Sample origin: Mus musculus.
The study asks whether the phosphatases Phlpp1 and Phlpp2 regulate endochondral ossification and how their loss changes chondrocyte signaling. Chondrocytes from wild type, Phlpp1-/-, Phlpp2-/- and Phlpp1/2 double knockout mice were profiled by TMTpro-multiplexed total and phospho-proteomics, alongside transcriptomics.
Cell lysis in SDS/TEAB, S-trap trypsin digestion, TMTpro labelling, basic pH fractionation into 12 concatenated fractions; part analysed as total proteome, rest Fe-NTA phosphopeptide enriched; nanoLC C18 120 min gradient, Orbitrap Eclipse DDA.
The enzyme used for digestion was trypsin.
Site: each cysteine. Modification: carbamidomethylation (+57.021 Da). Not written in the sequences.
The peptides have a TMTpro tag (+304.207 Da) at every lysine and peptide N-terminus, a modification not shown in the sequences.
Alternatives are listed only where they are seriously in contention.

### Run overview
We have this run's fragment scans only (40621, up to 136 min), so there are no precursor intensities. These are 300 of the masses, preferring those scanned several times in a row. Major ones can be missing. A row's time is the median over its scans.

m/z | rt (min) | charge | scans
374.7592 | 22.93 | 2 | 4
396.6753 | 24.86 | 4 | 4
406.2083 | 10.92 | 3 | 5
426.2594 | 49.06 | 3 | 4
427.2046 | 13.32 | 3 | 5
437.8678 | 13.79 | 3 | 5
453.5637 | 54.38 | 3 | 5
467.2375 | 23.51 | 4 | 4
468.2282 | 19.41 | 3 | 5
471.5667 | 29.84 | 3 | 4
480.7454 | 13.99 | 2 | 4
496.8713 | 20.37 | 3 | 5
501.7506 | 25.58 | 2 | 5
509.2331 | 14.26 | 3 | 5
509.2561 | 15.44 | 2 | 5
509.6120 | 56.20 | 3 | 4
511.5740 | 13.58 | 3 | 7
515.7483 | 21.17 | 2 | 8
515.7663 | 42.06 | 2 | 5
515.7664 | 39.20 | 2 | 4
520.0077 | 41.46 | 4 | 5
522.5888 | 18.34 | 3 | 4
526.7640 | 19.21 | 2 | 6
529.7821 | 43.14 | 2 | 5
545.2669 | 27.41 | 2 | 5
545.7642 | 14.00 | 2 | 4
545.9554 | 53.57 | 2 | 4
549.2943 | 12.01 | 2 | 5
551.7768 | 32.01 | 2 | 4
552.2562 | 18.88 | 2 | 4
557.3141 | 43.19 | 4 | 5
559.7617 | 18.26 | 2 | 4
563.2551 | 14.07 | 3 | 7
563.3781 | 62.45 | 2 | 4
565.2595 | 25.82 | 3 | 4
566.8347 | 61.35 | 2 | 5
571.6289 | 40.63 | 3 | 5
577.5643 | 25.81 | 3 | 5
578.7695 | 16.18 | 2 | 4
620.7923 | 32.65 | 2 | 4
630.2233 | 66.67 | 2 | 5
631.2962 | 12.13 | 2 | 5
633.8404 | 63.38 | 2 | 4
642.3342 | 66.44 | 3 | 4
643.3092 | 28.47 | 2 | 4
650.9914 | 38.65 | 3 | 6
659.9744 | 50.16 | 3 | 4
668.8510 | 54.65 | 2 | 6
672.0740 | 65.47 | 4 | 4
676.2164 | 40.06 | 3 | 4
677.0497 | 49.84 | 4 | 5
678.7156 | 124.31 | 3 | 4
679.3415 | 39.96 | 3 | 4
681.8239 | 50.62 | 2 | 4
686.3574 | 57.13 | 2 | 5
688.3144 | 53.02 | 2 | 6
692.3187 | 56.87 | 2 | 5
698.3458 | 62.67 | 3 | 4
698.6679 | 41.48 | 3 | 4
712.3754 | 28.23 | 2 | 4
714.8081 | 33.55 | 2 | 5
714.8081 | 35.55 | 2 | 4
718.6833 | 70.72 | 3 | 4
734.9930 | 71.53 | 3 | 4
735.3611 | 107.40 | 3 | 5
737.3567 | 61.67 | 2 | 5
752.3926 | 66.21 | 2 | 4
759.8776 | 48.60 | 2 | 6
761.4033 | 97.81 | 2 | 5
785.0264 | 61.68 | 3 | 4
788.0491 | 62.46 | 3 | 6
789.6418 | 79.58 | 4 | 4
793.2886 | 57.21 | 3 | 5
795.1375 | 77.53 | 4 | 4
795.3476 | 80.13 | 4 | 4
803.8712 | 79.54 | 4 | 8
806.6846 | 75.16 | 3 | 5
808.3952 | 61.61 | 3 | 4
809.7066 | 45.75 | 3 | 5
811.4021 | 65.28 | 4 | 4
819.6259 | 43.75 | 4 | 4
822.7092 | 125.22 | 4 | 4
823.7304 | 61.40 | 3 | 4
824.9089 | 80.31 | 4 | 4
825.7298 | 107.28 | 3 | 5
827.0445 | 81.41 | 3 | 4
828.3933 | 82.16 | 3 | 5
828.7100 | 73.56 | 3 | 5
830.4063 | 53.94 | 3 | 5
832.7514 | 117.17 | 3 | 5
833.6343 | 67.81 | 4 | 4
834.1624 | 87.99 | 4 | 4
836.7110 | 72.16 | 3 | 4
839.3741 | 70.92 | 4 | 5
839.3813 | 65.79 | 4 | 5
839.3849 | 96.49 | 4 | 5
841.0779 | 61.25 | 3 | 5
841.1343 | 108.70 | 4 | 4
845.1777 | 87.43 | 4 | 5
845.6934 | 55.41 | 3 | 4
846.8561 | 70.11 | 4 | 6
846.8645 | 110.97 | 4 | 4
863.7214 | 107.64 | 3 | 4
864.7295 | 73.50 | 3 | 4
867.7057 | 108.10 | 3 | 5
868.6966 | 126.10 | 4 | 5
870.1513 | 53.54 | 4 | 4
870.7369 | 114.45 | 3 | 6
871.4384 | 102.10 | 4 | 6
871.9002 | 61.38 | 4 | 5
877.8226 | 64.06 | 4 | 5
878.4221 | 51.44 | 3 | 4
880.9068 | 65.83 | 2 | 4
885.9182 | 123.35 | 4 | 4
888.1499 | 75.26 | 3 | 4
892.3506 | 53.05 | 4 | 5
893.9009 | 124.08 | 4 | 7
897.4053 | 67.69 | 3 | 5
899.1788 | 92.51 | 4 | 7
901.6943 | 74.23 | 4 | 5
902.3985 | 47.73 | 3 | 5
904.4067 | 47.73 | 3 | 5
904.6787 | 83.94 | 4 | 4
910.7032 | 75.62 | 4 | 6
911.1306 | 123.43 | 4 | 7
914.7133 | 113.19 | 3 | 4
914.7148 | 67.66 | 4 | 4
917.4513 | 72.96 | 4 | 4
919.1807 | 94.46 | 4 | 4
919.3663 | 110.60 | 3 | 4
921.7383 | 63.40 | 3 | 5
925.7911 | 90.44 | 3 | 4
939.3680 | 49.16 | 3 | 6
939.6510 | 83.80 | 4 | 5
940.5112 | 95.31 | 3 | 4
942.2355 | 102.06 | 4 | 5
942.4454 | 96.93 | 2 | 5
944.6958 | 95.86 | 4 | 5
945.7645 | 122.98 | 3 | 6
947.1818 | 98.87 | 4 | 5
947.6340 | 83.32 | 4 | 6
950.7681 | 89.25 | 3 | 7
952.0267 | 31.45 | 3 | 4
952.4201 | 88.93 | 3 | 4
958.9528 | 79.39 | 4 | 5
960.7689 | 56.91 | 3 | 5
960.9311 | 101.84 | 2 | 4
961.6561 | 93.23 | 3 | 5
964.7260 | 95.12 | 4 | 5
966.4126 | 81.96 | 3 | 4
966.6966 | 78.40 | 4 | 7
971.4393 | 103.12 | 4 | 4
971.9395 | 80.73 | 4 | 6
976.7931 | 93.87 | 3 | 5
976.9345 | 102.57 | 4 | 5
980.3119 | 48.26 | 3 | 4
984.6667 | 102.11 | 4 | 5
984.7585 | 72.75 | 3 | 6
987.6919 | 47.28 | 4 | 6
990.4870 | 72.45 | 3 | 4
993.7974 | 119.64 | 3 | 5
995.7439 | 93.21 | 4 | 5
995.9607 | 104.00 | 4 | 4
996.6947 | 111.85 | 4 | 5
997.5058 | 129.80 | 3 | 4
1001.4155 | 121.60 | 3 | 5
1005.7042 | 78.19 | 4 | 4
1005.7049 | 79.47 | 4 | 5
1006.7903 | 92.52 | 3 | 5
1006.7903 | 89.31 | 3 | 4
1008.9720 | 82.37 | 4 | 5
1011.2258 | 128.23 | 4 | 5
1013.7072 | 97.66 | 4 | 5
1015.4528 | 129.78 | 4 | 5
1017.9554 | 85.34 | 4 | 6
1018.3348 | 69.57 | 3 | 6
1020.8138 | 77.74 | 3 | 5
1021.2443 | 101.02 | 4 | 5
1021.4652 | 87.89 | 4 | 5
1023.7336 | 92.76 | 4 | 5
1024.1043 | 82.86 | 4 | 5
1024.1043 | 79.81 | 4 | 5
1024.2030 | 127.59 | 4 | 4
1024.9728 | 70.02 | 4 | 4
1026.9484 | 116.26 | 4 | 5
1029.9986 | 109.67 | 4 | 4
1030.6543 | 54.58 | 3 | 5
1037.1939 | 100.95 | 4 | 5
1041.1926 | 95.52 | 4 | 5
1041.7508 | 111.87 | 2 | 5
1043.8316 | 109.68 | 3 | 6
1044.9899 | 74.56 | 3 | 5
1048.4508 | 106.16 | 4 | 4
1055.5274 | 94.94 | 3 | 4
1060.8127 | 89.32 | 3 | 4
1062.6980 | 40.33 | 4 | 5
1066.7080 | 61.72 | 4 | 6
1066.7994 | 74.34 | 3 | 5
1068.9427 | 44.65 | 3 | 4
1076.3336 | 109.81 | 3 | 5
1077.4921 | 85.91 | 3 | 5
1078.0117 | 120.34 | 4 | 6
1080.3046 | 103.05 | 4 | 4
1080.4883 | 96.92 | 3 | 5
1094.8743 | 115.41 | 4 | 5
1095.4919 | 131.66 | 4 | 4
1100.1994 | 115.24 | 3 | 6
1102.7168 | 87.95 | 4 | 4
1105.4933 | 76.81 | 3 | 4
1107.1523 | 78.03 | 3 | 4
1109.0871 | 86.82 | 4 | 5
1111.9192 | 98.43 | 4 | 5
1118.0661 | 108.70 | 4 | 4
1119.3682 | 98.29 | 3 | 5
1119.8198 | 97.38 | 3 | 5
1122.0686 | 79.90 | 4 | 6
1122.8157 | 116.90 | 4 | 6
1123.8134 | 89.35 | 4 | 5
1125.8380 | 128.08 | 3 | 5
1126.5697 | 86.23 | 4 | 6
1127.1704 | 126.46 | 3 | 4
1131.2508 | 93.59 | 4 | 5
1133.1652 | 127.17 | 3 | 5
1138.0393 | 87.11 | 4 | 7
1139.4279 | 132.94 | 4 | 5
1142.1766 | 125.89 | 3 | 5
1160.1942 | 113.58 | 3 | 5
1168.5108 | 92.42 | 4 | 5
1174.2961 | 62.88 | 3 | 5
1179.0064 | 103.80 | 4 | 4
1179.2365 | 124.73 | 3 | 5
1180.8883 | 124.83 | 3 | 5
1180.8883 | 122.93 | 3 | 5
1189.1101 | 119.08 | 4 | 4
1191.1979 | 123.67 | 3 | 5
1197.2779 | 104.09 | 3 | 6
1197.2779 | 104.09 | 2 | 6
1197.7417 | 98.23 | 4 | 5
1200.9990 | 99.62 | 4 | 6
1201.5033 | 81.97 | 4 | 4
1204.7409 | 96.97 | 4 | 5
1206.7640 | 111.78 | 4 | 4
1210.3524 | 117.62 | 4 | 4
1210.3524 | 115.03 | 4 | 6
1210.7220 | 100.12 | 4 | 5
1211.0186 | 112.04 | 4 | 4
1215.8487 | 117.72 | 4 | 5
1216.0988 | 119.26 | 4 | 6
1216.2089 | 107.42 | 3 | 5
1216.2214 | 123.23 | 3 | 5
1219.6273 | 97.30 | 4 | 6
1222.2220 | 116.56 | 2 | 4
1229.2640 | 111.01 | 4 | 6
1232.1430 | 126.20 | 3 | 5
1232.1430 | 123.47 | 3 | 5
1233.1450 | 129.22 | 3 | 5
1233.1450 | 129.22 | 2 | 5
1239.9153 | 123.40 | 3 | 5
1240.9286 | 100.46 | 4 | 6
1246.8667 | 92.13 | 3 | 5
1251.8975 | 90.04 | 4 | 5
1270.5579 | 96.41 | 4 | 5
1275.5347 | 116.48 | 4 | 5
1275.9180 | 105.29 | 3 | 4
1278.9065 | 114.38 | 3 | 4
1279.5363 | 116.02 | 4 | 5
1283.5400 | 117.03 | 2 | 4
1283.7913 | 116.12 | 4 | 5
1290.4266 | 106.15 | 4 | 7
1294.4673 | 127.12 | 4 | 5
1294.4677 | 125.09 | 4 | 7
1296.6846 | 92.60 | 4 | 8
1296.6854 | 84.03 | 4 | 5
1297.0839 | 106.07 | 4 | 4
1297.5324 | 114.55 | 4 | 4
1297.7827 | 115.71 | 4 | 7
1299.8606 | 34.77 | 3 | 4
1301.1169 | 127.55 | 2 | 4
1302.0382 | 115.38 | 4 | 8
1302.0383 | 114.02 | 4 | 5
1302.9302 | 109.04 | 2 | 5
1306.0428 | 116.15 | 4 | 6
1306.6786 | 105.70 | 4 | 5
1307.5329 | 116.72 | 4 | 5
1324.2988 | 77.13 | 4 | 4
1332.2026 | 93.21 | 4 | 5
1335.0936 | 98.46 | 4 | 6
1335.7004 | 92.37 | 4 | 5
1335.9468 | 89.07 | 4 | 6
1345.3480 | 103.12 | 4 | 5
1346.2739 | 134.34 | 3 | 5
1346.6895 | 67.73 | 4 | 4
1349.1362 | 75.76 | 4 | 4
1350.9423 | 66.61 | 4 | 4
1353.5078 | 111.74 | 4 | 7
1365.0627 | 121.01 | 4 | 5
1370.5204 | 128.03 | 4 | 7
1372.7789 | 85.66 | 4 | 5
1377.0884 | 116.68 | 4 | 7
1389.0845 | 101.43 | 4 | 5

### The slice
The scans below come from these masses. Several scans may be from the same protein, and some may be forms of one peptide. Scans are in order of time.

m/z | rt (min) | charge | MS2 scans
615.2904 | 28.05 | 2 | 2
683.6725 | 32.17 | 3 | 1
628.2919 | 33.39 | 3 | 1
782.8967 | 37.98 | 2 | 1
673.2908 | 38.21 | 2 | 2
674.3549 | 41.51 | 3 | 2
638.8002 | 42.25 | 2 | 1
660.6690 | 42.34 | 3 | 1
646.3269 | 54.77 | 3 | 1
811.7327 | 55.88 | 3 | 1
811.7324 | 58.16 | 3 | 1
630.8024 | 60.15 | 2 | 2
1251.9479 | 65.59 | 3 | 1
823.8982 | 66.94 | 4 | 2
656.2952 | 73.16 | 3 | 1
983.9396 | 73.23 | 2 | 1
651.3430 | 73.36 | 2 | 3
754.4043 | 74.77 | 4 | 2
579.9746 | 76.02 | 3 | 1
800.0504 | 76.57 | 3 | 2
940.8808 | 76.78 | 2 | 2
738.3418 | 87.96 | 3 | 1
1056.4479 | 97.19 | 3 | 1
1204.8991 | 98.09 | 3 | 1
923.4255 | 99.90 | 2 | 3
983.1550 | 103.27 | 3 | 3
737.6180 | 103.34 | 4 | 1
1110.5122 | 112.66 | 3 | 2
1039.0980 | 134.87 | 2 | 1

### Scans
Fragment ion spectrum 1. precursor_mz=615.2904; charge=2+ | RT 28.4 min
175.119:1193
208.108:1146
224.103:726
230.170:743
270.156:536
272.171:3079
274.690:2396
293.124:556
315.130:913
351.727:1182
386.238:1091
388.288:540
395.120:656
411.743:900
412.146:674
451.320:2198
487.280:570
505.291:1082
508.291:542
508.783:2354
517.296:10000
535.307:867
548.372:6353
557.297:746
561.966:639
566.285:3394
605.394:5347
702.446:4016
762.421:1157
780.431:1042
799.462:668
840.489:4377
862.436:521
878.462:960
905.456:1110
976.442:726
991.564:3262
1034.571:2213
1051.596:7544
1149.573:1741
First choice: not identified

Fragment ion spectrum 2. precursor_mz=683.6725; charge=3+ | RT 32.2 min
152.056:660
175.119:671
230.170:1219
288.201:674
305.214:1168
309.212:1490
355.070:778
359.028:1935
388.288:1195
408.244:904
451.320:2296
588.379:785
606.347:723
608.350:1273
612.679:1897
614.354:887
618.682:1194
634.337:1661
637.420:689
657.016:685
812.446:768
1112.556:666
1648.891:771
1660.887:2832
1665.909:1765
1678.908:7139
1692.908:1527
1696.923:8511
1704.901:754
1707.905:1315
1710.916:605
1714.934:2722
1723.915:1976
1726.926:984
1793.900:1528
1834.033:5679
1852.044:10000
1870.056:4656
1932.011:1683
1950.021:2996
First choice: RRES[Phospho]ASS[Phospho]SSSVK, probability 20%; alternatively RRES[Phospho]ASSSS[Phospho]SVK, probability 20%; alternatively RRES[Phospho]AS[Phospho]SSSSVK, probability 20%; alternatively RRES[Phospho]ASSS[Phospho]SSVK, probability 15%
Too few site-determining ions to place the modification firmly.
Identified fragments, taking the likeliest candidate: 305.214 [whole tag] | 309.212 [b2^2] | 408.244 [b4-98^2] | 451.320 [y1] | 637.420 [y3]

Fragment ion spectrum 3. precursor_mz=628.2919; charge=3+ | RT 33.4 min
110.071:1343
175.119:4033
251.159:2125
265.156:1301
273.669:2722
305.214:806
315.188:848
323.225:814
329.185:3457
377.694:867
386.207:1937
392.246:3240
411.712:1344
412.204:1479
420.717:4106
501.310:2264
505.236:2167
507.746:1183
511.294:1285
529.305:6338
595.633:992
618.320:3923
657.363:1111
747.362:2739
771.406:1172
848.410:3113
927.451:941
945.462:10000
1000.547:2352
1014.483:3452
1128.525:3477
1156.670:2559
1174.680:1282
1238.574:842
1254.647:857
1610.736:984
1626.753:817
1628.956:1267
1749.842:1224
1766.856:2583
First choice: SHQNS[Phospho]PTELNTDR, probability 99%
Identified fragments: 110.071 [H immonium] | 175.119 [y1] | 265.156 [b2^2] | 305.214 [whole tag] | 329.185 [b3^2] | 377.694 [b4-17^2] | 386.207 [b4^2] | 392.246 [b1] | 420.717 [b5-98^2] | 501.310 [a2] | 505.236 [y4] | 507.746 [y9-98^2] | 511.294 [b2-18] | 529.305 [b2] | 595.633 [precursor-98^3] | 618.320 [y5] | 657.363 [b3] | 747.362 [y6] | 771.406 [b4] | 848.410 [y7] | 927.451 [y8-18] | 945.462 [y8] | 1014.483 [y9-98] | 1128.525 [y10-98]

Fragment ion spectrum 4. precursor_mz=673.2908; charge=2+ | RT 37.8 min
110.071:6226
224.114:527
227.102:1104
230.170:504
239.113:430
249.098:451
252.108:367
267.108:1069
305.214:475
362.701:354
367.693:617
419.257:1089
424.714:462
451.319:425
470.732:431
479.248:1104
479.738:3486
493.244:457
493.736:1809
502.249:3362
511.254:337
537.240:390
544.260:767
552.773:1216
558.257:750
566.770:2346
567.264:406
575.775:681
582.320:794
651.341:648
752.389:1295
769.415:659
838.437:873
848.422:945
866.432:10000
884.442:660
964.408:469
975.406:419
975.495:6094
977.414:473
First choice: NYS[Phospho]TNHEP, probability 75%; alternatively NYST[Phospho]NHEP, probability 20%
Too few site-determining ions to place the modification firmly.
Identified fragments, taking the likeliest candidate: 110.071 [H immonium] | 224.114 [int NH-28] | 227.102 [y2-18] | 239.113 [int HE-28] | 249.098 [int HE-18] | 252.108 [int NH] | 267.108 [int HE] | 305.214 [whole tag] | 419.257 [b1] | 502.249 [b6-98^2] | 566.770 [b7-98^2] | 582.320 [b2] | 651.341 [b3-98] | 752.389 [b4-98] | 866.432 [b5-98] | 964.408 [b5]

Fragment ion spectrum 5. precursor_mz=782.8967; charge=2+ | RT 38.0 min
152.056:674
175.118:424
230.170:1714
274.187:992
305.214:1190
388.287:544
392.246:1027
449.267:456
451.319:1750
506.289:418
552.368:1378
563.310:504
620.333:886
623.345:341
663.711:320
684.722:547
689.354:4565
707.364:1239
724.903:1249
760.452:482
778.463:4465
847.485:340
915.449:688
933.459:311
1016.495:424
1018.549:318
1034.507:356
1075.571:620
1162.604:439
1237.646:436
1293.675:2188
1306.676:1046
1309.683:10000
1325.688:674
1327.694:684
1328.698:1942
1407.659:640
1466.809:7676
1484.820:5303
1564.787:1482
First choice: SGGGGS[Phospho]PETK, probability 99%
Identified fragments: 305.214 [whole tag] | 392.246 [b1] | 449.267 [b2] | 451.319 [y1] | 506.289 [b3] | 552.368 [y2] | 563.310 [b4] | 620.333 [b5] | 689.354 [b6-98] | 760.452 [y4-18] | 778.463 [y4] | 847.485 [y5-98] | 915.449 [b8-98] | 1016.495 [b9-98] | 1018.549 [y8-98] | 1075.571 [y9-98] | 1564.787 [precursor]

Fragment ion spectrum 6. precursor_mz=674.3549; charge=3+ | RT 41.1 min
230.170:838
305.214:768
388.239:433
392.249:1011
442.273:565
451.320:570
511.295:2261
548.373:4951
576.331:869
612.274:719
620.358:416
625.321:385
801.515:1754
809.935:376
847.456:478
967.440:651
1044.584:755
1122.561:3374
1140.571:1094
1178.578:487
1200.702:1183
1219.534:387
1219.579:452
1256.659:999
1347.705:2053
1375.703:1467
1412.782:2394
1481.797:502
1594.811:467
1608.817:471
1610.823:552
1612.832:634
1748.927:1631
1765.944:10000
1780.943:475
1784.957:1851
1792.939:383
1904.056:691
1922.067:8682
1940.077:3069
First choice: HS[Phospho]PDRQDGPVPK, probability 99%
Identified fragments: 305.214 [whole tag] | 442.273 [b1] | 451.320 [y1] | 511.295 [b2-98] | 548.373 [y2] | 612.274 [int PDRQD] | 801.515 [y5] | 1122.561 [b7-98] | 1200.702 [y8] | 1375.703 [b10-98] | 1412.782 [y10] | 1481.797 [y11-98]

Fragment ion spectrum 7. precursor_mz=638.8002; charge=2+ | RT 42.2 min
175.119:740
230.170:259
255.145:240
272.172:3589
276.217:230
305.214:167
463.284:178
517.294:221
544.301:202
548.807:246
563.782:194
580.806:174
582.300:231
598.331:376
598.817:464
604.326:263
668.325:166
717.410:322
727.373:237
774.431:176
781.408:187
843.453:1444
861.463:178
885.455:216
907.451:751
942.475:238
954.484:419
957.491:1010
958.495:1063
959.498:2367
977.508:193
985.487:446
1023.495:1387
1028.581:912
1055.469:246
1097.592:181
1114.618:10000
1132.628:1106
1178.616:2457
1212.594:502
First choice: M[Oxidation]ESLGS[Phospho]PR, probability 99%
Identified fragments: 175.119 [y1] | 255.145 [y2-17] | 272.172 [y2] | 305.214 [whole tag] | 517.294 [b2-64] | 598.331 [y6-98] | 604.326 [b3-64] | 668.325 [b3] | 717.410 [b4-64] | 727.373 [y7-98] | 774.431 [b5-64] | 781.408 [b4] | 907.451 [b6-98]

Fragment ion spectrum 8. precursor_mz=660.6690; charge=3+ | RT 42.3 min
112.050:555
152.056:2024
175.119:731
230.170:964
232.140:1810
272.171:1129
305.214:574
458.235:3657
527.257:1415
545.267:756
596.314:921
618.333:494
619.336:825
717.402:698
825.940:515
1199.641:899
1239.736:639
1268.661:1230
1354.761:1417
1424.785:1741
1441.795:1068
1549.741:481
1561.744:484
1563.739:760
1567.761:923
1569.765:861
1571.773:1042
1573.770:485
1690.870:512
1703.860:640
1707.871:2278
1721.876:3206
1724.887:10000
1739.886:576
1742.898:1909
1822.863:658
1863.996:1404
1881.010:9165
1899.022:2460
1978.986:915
First choice: TESVSKDS[Phospho]PEGR, probability 35%; alternatively T[Phospho]ESVSKDSPEGR, probability 30%; alternatively TES[Phospho]VSKDSPEGR, probability 15%; alternatively TESVS[Phospho]KDSPEGR, probability 10%
Too few site-determining ions to place the modification firmly.
Identified fragments, taking the likeliest candidate: 175.119 [y1] | 232.140 [y2] | 305.214 [whole tag] | 458.235 [y4] | 527.257 [y5-98] | 825.940 [b10-98^2] | 1424.785 [b8-98] | 1707.871 [b11-98]

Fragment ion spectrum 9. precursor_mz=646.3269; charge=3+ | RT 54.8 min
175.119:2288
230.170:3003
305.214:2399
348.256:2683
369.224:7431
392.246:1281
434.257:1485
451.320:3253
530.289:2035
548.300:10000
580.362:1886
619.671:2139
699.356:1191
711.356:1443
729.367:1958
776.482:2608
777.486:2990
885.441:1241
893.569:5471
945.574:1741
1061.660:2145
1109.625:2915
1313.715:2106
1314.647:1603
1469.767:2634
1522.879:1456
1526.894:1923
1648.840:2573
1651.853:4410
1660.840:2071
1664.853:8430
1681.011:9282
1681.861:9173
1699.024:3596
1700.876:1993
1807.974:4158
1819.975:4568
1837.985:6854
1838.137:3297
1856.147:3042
First choice: unassigned

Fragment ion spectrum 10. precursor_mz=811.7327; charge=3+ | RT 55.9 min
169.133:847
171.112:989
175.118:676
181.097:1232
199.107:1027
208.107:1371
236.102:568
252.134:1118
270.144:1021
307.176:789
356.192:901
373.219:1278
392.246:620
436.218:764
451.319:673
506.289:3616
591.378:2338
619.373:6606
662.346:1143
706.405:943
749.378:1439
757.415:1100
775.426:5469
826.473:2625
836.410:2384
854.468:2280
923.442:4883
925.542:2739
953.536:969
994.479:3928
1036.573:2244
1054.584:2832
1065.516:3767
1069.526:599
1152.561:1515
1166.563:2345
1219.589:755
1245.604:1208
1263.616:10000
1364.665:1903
First choice: SNISS[Phospho]PVTPTAASSSSTTPTR, probability 98%
Identified fragments: 171.112 [int TP-28] | 175.118 [y1] | 181.097 [int TP-18] | 199.107 [int TP] | 252.134 [int PTA-18] | 270.144 [int PTA] | 356.192 [y3-17] | 373.219 [y3] | 392.246 [b1] | 506.289 [b2] | 591.378 [a3] | 619.373 [b3] | 662.346 [y6] | 706.405 [b4] | 749.378 [y7] | 775.426 [b5-98] | 836.410 [y8] | 923.442 [y9] | 994.479 [y10] | 1065.516 [y11] | 1069.526 [b7] | 1152.561 [b8-18] | 1166.563 [y12] | 1245.604 [y13-18] | 1263.616 [y13] | 1364.665 [y14]

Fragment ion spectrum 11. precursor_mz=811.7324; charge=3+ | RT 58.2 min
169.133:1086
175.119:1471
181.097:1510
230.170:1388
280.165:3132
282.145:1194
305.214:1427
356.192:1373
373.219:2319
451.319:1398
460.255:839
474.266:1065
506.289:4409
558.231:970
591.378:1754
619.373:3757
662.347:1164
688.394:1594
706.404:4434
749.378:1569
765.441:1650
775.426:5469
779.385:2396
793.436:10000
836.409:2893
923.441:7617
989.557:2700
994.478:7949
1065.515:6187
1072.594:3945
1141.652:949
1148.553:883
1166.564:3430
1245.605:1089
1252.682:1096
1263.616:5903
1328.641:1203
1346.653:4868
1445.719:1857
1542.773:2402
Same precursor as scan 10, but 2 min later. A modification may sit on another residue here, which would move the fragments between the two sites. The peaks in common include that scan's y6, y7, y8, y9, y10, y11, y12 and y13.
First choice: SNISSPVT[Phospho]PTAASSSSTTPTR, probability 99%
Identified fragments: 175.119 [y1] | 305.214 [whole tag] | 356.192 [y3-17] | 373.219 [y3] | 474.266 [y4] | 506.289 [b2] | 591.378 [a3] | 619.373 [b3] | 662.347 [y6] | 688.394 [b4-18] | 706.404 [b4] | 749.378 [y7] | 765.441 [a5] | 775.426 [b5-18] | 793.436 [b5] | 836.409 [y8] | 923.441 [y9] | 989.557 [b7] | 994.478 [y10] | 1065.515 [y11] | 1072.594 [b8-98] | 1148.553 [y12-18] | 1166.564 [y12] | 1245.605 [y13-18] | 1263.616 [y13] | 1346.653 [y14-98] | 1445.719 [y15-98] | 1542.773 [y16-98]

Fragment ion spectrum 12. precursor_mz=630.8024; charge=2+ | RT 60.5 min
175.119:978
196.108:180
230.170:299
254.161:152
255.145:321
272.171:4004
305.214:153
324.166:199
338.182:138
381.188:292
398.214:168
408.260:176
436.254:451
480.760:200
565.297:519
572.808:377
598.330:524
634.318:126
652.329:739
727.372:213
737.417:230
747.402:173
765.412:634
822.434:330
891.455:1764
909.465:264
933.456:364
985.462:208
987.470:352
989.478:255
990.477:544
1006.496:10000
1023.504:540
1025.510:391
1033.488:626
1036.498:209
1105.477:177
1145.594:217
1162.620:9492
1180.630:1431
Against scan 7, the neutral mass is about 16.00 Da lighter. The peaks in common include that scan's y1 and y2. Shifted by that mass: scan 7's b3 to 652.329, b4 to 765.412.
First choice: MESLGS[Phospho]PR, probability 99%
Identified fragments: 175.119 [y1] | 254.161 [y2-18] | 255.145 [y2-17] | 272.171 [y2] | 305.214 [whole tag] | 398.214 [y4-98] | 408.260 [a1] | 436.254 [b1] | 565.297 [b2] | 598.330 [y6-98] | 634.318 [b3-18] | 652.329 [b3] | 727.372 [y7-98] | 737.417 [a4] | 747.402 [b4-18] | 765.412 [b4] | 822.434 [b5] | 891.455 [b6-98]

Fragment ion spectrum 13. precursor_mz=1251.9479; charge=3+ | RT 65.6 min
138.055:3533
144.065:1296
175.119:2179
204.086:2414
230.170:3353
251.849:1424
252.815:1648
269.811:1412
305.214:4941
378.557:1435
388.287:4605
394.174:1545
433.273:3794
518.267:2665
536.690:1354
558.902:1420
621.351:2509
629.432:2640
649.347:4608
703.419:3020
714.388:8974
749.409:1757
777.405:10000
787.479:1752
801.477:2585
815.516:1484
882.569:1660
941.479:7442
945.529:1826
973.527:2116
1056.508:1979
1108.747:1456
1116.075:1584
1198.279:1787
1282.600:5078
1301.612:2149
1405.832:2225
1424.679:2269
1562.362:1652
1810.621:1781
First choice: QSEQPVKPVGPVM[Oxidation]DDAAPEDSAS[Phospho]PVSQQR, probability 80%; alternatively QSEQPVKPVGPVM[Oxidation]DDAAPEDS[Phospho]ASPVSQQR, probability 10%
Too few site-determining ions to place the modification firmly.
Identified fragments, taking the likeliest candidate: 175.119 [y1] | 305.214 [whole tag] | 433.273 [b1] | 518.267 [y4] | 621.351 [a3] | 629.432 [int PVK] | 649.347 [b3] | 703.419 [b7^2] | 714.388 [y6] | 749.409 [a4] | 777.405 [b4] | 801.477 [b9^2] | 882.569 [int PVKPVG] | 941.479 [y9-98] | 945.529 [a6] | 973.527 [b6] | 1056.508 [y10-98] | 1282.600 [y12-98] | 1405.832 [b7] | 1424.679 [y14-98]

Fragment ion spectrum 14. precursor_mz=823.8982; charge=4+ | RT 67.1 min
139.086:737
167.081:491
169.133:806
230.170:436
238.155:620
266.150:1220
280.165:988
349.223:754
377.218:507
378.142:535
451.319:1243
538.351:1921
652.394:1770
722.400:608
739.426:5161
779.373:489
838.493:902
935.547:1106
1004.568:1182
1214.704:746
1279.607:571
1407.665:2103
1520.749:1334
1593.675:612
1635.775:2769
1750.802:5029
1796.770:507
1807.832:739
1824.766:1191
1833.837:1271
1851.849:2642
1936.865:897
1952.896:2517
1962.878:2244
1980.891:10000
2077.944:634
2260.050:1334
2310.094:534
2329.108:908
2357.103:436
First choice: TEEDRENTQIDDTEPLS[Phospho]PVSNSK, probability 99%
Identified fragments: 378.142 [int PLS[Phospho]] | 451.319 [y1] | 538.351 [y2] | 652.394 [y3] | 722.400 [y4-17] | 739.426 [y4] | 779.373 [b4] | 838.493 [y5] | 935.547 [y6] | 1004.568 [y7-98] | 1214.704 [y9-98] | 1279.607 [b8] | 1407.665 [b9] | 1520.749 [b10] | 1635.775 [b11] | 1750.802 [b12] | 1833.837 [b13-18] | 1851.849 [b13] | 1952.896 [a14] | 1962.878 [b14-18] | 1980.891 [b14] | 2077.944 [b15] | 2260.050 [b17-98] | 2357.103 [b18-98]

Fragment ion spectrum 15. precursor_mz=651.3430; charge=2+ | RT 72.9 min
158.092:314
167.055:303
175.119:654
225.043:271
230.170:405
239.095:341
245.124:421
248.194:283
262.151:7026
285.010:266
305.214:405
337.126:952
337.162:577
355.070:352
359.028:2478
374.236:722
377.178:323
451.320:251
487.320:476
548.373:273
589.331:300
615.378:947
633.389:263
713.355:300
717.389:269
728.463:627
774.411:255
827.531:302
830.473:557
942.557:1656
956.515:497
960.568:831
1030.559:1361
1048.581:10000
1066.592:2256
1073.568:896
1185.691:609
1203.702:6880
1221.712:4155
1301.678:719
First choice: S[Phospho]LQLVDSR, probability 99%
Identified fragments: 158.092 [y1-17] | 175.119 [y1] | 245.124 [y2-17] | 262.151 [y2] | 305.214 [whole tag] | 377.178 [y3] | 487.320 [b2-98] | 589.331 [y5] | 615.378 [b3-98] | 713.355 [b3] | 717.389 [y6] | 728.463 [b4-98] | 827.531 [b5-98] | 830.473 [y7] | 942.557 [b6-98] | 1301.678 [precursor]

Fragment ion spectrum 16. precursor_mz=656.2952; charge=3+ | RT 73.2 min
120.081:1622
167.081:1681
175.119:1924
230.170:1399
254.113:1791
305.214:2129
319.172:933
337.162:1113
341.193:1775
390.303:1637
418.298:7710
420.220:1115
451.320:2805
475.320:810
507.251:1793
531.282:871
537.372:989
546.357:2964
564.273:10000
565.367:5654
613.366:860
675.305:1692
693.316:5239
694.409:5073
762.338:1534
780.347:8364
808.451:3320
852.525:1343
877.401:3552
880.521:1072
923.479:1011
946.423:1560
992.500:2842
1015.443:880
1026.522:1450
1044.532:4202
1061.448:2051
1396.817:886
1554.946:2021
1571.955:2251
First choice: LFENDS[Phospho]PSEGSTSGR, probability 99%
Identified fragments: 120.081 [F immonium] | 175.119 [y1] | 305.214 [whole tag] | 319.172 [y3] | 390.303 [a1] | 418.298 [b1] | 420.220 [y4] | 507.251 [y5] | 537.372 [a2] | 564.273 [y6] | 565.367 [b2] | 675.305 [y7-18] | 693.316 [y7] | 694.409 [b3] | 762.338 [y8-18] | 780.347 [y8] | 808.451 [b4] | 877.401 [y9] | 923.479 [b5] | 946.423 [y10-98] | 992.500 [b6-98] | 1061.448 [y11-98]

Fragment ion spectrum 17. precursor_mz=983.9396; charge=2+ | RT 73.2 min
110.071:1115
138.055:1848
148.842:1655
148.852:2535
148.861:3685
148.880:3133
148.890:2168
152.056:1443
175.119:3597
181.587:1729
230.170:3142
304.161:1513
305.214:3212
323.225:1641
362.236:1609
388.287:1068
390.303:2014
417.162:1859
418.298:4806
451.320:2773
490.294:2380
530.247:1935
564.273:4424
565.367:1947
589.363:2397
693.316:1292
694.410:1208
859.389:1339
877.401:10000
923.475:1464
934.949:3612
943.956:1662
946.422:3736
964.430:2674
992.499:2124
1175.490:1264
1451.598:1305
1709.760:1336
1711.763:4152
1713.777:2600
Same neutral mass as scan 16, in a different charge state and at about the same time. The peaks in common include that scan's b1, b2, b3, b5, y1, y6, y7 and y9.
First choice: LFENDS[Phospho]PSEGSTSGR, probability 99%
Identified fragments: 175.119 [y1] | 305.214 [whole tag] | 390.303 [a1] | 418.298 [b1] | 564.273 [y6] | 565.367 [b2] | 693.316 [y7] | 694.410 [b3] | 859.389 [y9-18] | 877.401 [y9] | 923.475 [b5] | 934.949 [precursor-98^2] | 946.422 [y10-98] | 992.499 [b6-98] | 1175.490 [y12-98] | 1451.598 [y14-98]

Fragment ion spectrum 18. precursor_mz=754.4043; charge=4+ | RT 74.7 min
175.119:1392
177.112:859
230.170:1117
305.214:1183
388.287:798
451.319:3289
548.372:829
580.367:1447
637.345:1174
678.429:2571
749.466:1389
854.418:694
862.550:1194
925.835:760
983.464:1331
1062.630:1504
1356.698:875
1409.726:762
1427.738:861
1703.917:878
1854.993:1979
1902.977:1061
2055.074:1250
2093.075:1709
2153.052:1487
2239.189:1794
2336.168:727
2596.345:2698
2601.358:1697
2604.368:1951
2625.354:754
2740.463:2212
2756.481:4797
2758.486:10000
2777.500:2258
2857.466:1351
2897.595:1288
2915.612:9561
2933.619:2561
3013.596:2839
First choice: SKPYESSQRNS[Phospho]AEIAPPLPVR, probability 30%; alternatively SKPYESS[Phospho]QRNSAEIAPPLPVR, probability 25%; alternatively SKPYES[Phospho]SQRNSAEIAPPLPVR, probability 25%; alternatively S[Phospho]KPYESSQRNSAEIAPPLPVR, probability 10%
Too few site-determining ions to place the modification firmly.
Identified fragments, taking the likeliest candidate: 175.119 [y1] | 305.214 [whole tag] | 678.429 [y6] | 749.466 [y7] | 862.550 [y8] | 1062.630 [y10] | 1703.917 [y16-98] | 1854.993 [b11-98] | 2055.074 [b13-98] | 2093.075 [y19-98] | 2153.052 [b13] | 2239.189 [b15-98]

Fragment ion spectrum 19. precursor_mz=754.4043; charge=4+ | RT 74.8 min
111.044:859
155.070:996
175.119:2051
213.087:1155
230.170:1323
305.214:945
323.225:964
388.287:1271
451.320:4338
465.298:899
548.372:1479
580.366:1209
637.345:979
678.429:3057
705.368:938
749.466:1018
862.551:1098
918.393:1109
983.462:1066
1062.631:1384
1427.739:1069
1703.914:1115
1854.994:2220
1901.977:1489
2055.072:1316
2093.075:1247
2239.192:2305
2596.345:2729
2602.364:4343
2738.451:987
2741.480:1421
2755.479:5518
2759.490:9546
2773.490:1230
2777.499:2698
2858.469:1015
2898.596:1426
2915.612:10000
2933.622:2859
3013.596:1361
First choice: SKPYESS[Phospho]QRNSAEIAPPLPVR, probability 25%; alternatively SKPYESSQRNS[Phospho]AEIAPPLPVR, probability 25%; alternatively SKPYES[Phospho]SQRNSAEIAPPLPVR, probability 25%; alternatively S[Phospho]KPYESSQRNSAEIAPPLPVR, probability 10%
Too few site-determining ions to place the modification firmly.
Identified fragments, taking the likeliest candidate: 175.119 [y1] | 305.214 [whole tag] | 678.429 [y6] | 749.466 [y7] | 862.551 [y8] | 1062.631 [y10] | 1703.914 [y16-98] | 1854.994 [b11-98] | 2055.072 [b13-98] | 2093.075 [y19-98] | 2239.192 [b15-98]

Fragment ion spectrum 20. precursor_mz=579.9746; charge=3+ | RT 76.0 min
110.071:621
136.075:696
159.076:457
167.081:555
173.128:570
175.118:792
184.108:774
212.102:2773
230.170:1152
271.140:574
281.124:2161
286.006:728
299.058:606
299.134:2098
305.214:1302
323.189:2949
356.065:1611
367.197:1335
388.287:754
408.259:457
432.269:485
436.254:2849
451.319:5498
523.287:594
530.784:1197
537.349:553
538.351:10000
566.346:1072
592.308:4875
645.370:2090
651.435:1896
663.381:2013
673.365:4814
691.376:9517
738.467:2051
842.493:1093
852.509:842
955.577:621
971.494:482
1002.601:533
First choice: MSS[Phospho]VPNSLSK, probability 98%
Identified fragments: 184.108 [int PN-28] | 212.102 [int PN] | 281.124 [int PNS-18] | 299.134 [int PNS] | 305.214 [whole tag] | 408.259 [a1] | 436.254 [b1] | 451.319 [y1] | 523.287 [b2] | 538.351 [y2] | 592.308 [b3-98] | 651.435 [y3] | 691.376 [b4-98] | 738.467 [y4] | 852.509 [y5]

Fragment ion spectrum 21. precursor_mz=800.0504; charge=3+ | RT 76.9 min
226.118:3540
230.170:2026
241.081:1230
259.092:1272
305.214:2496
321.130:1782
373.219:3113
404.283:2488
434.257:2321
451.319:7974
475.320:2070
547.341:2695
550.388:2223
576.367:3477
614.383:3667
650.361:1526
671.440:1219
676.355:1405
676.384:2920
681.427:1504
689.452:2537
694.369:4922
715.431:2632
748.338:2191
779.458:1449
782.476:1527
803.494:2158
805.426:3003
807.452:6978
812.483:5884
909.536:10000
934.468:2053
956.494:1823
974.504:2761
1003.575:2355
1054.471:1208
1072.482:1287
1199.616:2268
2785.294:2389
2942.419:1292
First choice: SNSTLPVPQPS[Phospho]SAPPT[Phospho]PTR, probability 45%; alternatively SNSTLPVPQPSS[Phospho]APPT[Phospho]PTR, probability 40%
Too few site-determining ions to place the modification firmly.
Identified fragments, taking the likeliest candidate: 305.214 [whole tag] | 373.219 [y3] | 650.361 [y6-98] | 676.355 [b4-18] | 694.369 [b4] | 748.338 [y6] | 779.458 [a5] | 807.452 [b5] | 1003.575 [b7] | 1072.482 [y10-98]

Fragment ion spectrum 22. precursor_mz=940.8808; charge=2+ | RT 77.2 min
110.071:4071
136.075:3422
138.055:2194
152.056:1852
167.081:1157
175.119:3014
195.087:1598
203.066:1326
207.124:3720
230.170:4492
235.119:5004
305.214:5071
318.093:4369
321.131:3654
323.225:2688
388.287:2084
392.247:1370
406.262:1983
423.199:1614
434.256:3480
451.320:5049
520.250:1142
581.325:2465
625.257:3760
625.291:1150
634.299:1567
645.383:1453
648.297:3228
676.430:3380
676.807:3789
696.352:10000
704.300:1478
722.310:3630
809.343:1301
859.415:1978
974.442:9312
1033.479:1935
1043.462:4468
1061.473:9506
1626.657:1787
First choice: EFDYDSPHGLDS[Phospho]D, probability 99%
Identified fragments: 110.071 [H immonium] | 136.075 [Y immonium] | 195.087 [int HG] | 203.066 [y2-98] | 207.124 [int PH-28] | 235.119 [int PH] | 305.214 [whole tag] | 318.093 [y3-98] | 406.262 [a1] | 423.199 [int HGLD] | 434.256 [b1] | 520.250 [int PHGLD] | 581.325 [b2] | 625.257 [y6-98] | 648.297 [b8^2] | 676.807 [b9^2] | 696.352 [b3] | 722.310 [y7-98] | 809.343 [y8-98] | 859.415 [b4] | 974.442 [b5] | 1033.479 [a6] | 1043.462 [b6-18] | 1061.473 [b6]

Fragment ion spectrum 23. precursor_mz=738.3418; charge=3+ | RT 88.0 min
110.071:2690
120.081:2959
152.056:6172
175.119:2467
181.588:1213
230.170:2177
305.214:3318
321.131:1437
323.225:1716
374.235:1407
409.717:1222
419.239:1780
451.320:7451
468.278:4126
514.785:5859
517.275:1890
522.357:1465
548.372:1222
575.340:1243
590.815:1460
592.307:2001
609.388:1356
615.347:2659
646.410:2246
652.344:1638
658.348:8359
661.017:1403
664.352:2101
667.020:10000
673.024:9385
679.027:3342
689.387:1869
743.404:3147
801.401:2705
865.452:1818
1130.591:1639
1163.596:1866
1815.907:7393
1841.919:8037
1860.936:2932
First choice: S[Phospho]WSTATS[Phospho]PLGGERPFR, probability 40%; alternatively SWS[Phospho]TATS[Phospho]PLGGERPFR, probability 15%; alternatively S[Phospho]WS[Phospho]TATSPLGGERPFR, probability 10%; alternatively S[Phospho]WST[Phospho]ATSPLGGERPFR, probability 5%
Too few site-determining ions to place the modification firmly.
Identified fragments, taking the likeliest candidate: 120.081 [F immonium] | 175.119 [y1] | 305.214 [whole tag] | 409.717 [y7^2] | 419.239 [y3] | 514.785 [y9^2] | 575.340 [y4] | 801.401 [y7-17]

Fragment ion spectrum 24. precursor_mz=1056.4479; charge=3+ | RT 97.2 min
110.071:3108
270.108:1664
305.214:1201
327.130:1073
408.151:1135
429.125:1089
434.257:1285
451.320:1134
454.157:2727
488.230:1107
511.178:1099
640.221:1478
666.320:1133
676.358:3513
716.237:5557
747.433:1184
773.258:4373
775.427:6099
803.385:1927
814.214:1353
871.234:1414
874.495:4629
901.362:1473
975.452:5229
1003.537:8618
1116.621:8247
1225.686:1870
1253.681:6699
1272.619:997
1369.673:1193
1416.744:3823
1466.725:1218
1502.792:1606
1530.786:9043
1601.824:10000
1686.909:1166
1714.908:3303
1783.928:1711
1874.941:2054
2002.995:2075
First choice: ENQVVELHYNAICQYMGPGDS[Phospho]DED, probability 99%
Identified fragments: 110.071 [H immonium] | 270.108 [int PGD] | 305.214 [whole tag] | 327.130 [int GPGD] | 434.257 [b1] | 676.358 [b3] | 716.237 [y7-98] | 747.433 [a4] | 773.258 [y8-98] | 775.427 [b4] | 814.214 [y7] | 871.234 [y8] | 874.495 [b5] | 1003.537 [b6] | 1116.621 [b7] | 1225.686 [a8] | 1253.681 [b8] | 1416.744 [b9] | 1502.792 [a10] | 1530.786 [b10] | 1601.824 [b11] | 1686.909 [a12] | 1714.908 [b12] | 1874.941 [b13] | 2002.995 [b14]

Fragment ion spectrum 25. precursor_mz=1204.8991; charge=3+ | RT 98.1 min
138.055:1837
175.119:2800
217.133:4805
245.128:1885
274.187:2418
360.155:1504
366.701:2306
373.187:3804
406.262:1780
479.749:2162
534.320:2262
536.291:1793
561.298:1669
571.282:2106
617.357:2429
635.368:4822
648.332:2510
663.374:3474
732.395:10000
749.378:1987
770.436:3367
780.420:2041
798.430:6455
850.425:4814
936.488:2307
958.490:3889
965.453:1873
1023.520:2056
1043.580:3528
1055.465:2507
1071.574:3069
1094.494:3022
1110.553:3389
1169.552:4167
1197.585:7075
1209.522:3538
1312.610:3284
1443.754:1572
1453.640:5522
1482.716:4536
First choice: RSDS[Phospho]PEIPFQAATGSSDGLDSSSSGNSFVGLR, probability 90%
Identified fragments: 175.119 [y1] | 217.133 [int PF-28] | 245.128 [int PF] | 366.701 [b4-98^2] | 373.187 [int PFQ] | 479.749 [b6-98^2] | 536.291 [b7-98^2] | 663.374 [b3] | 732.395 [b4-98] | 936.488 [y9] | 958.490 [b6-98] | 1023.520 [y10] | 1071.574 [b7-98] | 1094.494 [b18^2] | 1110.553 [y11] | 1169.552 [b7] | 1197.585 [y12] | 1312.610 [y13] | 1443.754 [b10-98] | 1482.716 [y15]

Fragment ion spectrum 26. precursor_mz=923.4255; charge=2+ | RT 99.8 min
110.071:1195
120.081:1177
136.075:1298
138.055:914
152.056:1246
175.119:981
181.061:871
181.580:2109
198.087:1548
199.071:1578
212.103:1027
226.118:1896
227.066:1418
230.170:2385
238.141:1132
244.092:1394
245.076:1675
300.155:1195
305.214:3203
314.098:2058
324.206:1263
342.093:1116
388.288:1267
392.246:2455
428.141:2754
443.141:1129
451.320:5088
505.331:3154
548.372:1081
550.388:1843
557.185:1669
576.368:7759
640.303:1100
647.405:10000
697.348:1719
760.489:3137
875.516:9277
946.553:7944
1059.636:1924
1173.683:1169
First choice: SLAALDALNT[Phospho]DDEN, probability 99%
Identified fragments: 244.092 [y2-18] | 245.076 [y2-17] | 300.155 [int ALD] | 305.214 [whole tag] | 392.246 [b1] | 505.331 [b2] | 548.372 [a3] | 576.368 [b3] | 647.405 [b4] | 760.489 [b5] | 875.516 [b6] | 946.553 [b7] | 1059.636 [b8] | 1173.683 [b9]

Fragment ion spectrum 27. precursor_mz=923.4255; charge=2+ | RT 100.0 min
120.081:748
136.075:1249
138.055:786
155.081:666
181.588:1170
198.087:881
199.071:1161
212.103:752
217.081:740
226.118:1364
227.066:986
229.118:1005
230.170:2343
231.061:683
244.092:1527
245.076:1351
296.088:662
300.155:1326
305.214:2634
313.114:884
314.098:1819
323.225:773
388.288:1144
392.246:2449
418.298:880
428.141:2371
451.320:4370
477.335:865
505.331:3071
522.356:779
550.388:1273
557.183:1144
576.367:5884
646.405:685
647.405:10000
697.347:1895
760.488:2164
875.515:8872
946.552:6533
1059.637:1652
Same precursor as scan 26 and at about the same time. The peaks in common include scan 26's b1, b2, b3, b4, b5, b6, b7 and b8.
First choice: SLAALDALNT[Phospho]DDEN, probability 99%
Identified fragments: 229.118 [int LD] | 231.061 [int DD] | 244.092 [y2-18] | 245.076 [y2-17] | 300.155 [int ALD] | 305.214 [whole tag] | 392.246 [b1] | 477.335 [a2] | 505.331 [b2] | 576.367 [b3] | 647.405 [b4] | 760.488 [b5] | 875.515 [b6] | 946.552 [b7] | 1059.637 [b8]

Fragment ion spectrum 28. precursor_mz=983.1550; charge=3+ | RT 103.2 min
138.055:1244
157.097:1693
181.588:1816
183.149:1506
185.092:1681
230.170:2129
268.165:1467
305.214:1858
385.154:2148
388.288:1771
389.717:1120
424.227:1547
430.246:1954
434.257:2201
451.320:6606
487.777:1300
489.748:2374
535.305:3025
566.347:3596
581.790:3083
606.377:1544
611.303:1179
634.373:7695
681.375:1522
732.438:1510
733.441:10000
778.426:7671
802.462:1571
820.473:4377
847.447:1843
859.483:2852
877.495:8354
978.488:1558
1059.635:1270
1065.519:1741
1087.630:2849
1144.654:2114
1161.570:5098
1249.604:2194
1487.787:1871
First choice: ETVVSGPLGVEDISPSMS[Phospho]PDDK, probability 99%
Identified fragments: 157.097 [int GV] | 185.092 [int SP] | 268.165 [int GPL] | 305.214 [whole tag] | 389.717 [y4^2] | 424.227 [y5-98^2] | 434.257 [b1] | 451.320 [y1] | 489.748 [y6-98^2] | 535.305 [b2] | 566.347 [y2] | 581.790 [y8-98^2] | 606.377 [a3] | 611.303 [int PLGVED] | 634.373 [b3] | 681.375 [y3] | 733.441 [b4] | 778.426 [y4] | 802.462 [b5-18] | 820.473 [b5] | 847.447 [y5-98] | 859.483 [b6-18] | 877.495 [b6] | 978.488 [y6-98] | 1059.635 [a8] | 1065.519 [y7-98] | 1087.630 [b8] | 1144.654 [b9] | 1249.604 [y9-98] | 1487.787 [b12]

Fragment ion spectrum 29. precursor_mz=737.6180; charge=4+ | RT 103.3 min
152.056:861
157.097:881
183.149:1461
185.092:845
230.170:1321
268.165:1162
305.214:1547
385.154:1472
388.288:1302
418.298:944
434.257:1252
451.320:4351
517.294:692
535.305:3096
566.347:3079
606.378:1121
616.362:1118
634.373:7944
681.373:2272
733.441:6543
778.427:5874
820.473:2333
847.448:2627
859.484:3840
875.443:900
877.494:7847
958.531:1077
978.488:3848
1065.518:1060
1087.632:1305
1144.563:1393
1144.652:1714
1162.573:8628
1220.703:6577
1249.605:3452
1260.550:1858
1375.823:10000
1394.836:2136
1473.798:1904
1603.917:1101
The same neutral mass as scan 28, in a different charge state and at about the same time. Recurring here: scan 28's b5, b6, b8, b9, y1, y2, y3 and y4.
First choice: ETVVSGPLGVEDISPSMS[Phospho]PDDK, probability 99%
Identified fragments: 157.097 [int GV] | 185.092 [int SP] | 268.165 [int GPL] | 305.214 [whole tag] | 434.257 [b1] | 451.320 [y1] | 517.294 [b2-18] | 535.305 [b2] | 566.347 [y2] | 606.378 [a3] | 616.362 [b3-18] | 634.373 [b3] | 681.373 [y3] | 733.441 [b4] | 778.427 [y4] | 820.473 [b5] | 847.448 [y5-98] | 859.484 [b6-18] | 877.494 [b6] | 978.488 [y6-98] | 1065.518 [y7-98] | 1087.632 [b8] | 1144.652 [b9] | 1162.573 [y8-98] | 1249.605 [y9-98] | 1260.550 [y8]

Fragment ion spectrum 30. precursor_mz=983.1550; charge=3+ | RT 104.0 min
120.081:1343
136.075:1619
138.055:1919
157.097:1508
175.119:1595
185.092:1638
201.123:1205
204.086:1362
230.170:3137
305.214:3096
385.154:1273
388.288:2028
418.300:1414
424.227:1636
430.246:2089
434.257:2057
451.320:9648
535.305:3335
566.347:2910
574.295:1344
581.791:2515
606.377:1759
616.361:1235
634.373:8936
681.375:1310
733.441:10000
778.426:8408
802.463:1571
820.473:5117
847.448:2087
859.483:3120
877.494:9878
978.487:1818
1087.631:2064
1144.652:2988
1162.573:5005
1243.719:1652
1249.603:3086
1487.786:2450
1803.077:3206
The same precursor as scan 28. Recurring here: that scan's b6, b8, b9, b12, y1, y2, y3 and y4.
First choice: ETVVSGPLGVEDISPSMS[Phospho]PDDK, probability 99%
Identified fragments: 157.097 [int GV] | 185.092 [int SP] | 201.123 [int TV] | 305.214 [whole tag] | 424.227 [y5-98^2] | 434.257 [b1] | 451.320 [y1] | 535.305 [b2] | 566.347 [y2] | 581.791 [y8-98^2] | 606.377 [a3] | 616.361 [b3-18] | 634.373 [b3] | 681.375 [y3] | 733.441 [b4] | 778.426 [y4] | 802.463 [b5-18] | 820.473 [b5] | 847.448 [y5-98] | 859.483 [b6-18] | 877.494 [b6] | 978.487 [y6-98] | 1087.631 [b8] | 1144.652 [b9] | 1162.573 [y8-98] | 1243.719 [b10] | 1249.603 [y9-98] | 1487.786 [b12]

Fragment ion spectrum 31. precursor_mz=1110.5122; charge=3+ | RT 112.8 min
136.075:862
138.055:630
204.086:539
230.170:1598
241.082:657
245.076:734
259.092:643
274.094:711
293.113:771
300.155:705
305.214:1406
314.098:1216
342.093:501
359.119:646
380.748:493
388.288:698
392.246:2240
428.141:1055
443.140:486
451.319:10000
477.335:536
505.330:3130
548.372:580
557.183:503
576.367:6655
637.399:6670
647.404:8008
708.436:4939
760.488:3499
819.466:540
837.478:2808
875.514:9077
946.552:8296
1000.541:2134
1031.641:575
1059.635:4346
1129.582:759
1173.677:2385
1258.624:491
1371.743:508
Compared with scan 26, this peptide measures about 1483.68 Da heavier. The peaks in common include scan 26's b2, b3, b4, b5, b6, b7, b8 and b9.
First choice: SLAALDALNT[Phospho]DDENDEEEYEAWK, probability 99%
Identified fragments: 136.075 [Y immonium] | 241.082 [int EE-18] | 245.076 [int DE] | 259.092 [int EE] | 293.113 [int EY] | 300.155 [int ALD] | 305.214 [whole tag] | 359.119 [int DEN] | 392.246 [b1] | 451.319 [y1] | 477.335 [a2] | 505.330 [b2] | 548.372 [a3] | 576.367 [b3] | 637.399 [y2] | 647.404 [b4] | 708.436 [y3] | 760.488 [b5] | 819.466 [y4-18] | 837.478 [y4] | 875.514 [b6] | 946.552 [b7] | 1000.541 [y5] | 1031.641 [a8] | 1059.635 [b8] | 1129.582 [y6] | 1173.677 [b9] | 1258.624 [y7] | 1371.743 [b11-98]

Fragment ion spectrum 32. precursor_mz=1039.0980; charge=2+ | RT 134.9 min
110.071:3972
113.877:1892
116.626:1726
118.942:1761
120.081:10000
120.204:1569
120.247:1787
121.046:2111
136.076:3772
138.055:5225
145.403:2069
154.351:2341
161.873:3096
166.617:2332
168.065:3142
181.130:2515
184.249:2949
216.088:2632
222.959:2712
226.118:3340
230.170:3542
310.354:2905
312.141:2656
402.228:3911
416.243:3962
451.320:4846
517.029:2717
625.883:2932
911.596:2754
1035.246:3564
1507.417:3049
First choice: no peptide assigned

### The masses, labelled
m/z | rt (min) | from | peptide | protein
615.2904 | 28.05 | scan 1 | no label | -
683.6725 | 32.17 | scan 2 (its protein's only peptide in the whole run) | RRES[Phospho]ASS[Phospho]SSSVK (only a guess) | Dmap1, if the peptide is right (rests on one peptide)
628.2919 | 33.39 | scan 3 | SHQNS[Phospho]PTELNTDR | Rbl2
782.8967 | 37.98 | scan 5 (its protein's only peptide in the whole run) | SGGGGS[Phospho]PETK | Xylt1 (rests on one peptide)
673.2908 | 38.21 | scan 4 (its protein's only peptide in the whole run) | NYS[Phospho]TNHEP (site uncertain) | Plpp1 (rests on one peptide)
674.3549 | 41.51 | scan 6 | HS[Phospho]PDRQDGPVPK | Gpkow
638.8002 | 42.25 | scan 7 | M[Oxidation]ESLGS[Phospho]PR | Tp53bp1
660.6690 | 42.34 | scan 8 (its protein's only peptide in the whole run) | TESVSKDS[Phospho]PEGR (site uncertain) | Slx4 (rests on one peptide)
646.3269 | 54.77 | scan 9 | no label | -
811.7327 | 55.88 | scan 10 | SNISS[Phospho]PVTPTAASSSSTTPTR | Tp53bp1
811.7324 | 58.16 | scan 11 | SNISSPVT[Phospho]PTAASSSSTTPTR | Tp53bp1
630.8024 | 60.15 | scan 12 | MESLGS[Phospho]PR | Tp53bp1
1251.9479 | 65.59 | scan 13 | QSEQPVKPVGPVM[Oxidation]DDAAPEDSAS[Phospho]PVSQQR (site uncertain) | Tp53bp1
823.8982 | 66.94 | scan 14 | TEEDRENTQIDDTEPLS[Phospho]PVSNSK | Tp53bp1
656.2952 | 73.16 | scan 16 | LFENDS[Phospho]PSEGSTSGR | Rbl2
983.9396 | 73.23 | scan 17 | LFENDS[Phospho]PSEGSTSGR | Rbl2
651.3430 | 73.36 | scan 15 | S[Phospho]LQLVDSR | Dock5
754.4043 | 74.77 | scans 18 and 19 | SKPYESSQRNS[Phospho]AEIAPPLPVR (site uncertain) | Dock5
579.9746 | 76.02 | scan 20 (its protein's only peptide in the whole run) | MSS[Phospho]VPNSLSK | Dennd4c (rests on one peptide)
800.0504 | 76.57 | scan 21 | SNSTLPVPQPS[Phospho]SAPPT[Phospho]PTR (site uncertain) | Rbl2
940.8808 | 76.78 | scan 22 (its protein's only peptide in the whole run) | EFDYDSPHGLDS[Phospho]D | Slc7a6os (rests on one peptide)
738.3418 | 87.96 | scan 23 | S[Phospho]WSTATS[Phospho]PLGGERPFR (only a guess) | Limch1, if the peptide is right
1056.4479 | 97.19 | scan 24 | ENQVVELHYNAICQYMGPGDS[Phospho]DED | Gpkow
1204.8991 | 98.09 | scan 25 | RSDS[Phospho]PEIPFQAATGSSDGLDSSSSGNSFVGLR | Tp53bp1
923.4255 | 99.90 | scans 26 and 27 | SLAALDALNT[Phospho]DDEN | Mfap1a
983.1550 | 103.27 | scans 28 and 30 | ETVVSGPLGVEDISPSMS[Phospho]PDDK | Tp53bp1
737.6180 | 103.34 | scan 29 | ETVVSGPLGVEDISPSMS[Phospho]PDDK | Tp53bp1
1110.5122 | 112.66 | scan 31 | SLAALDALNT[Phospho]DDENDEEEYEAWK | Mfap1a
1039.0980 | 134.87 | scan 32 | no label | -

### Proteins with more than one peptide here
- Scans 3, 16, 17 and 21: 3 peptides of Retinoblastoma-like protein 2 (Rbl2, Q64700). These scans cover residues 679-693, 942-954 and 965-983 of its 1135 residues.
- Scans 6 and 24: 2 peptides of G-patch domain and KOW motifs-containing protein (Gpkow, Q56A08). These scans cover residues 347-358 and 465-488 of its 488 residues.
- Scans 7, 10, 11, 12, 13, 14, 25, 28, 29 and 30: 6 peptides of TP53-binding protein 1 (Tp53bp1, P70399). These scans cover residues 528-558, 1074-1102, 1410-1431, 1456-1487 and 1628-1648 of its 1969 residues.
- Scans 15, 18 and 19: 2 peptides of Dedicator of cytokinesis protein 5 (Dock5, B2RY04). These scans cover residues 1765-1772 and 1822-1842 of its 1868 residues.
- Scans 26, 27 and 31: 2 peptides of Microfibrillar-associated protein 1A (Mfap1a, C0HKD8). These scans cover residues 258-280 of its 439 residues.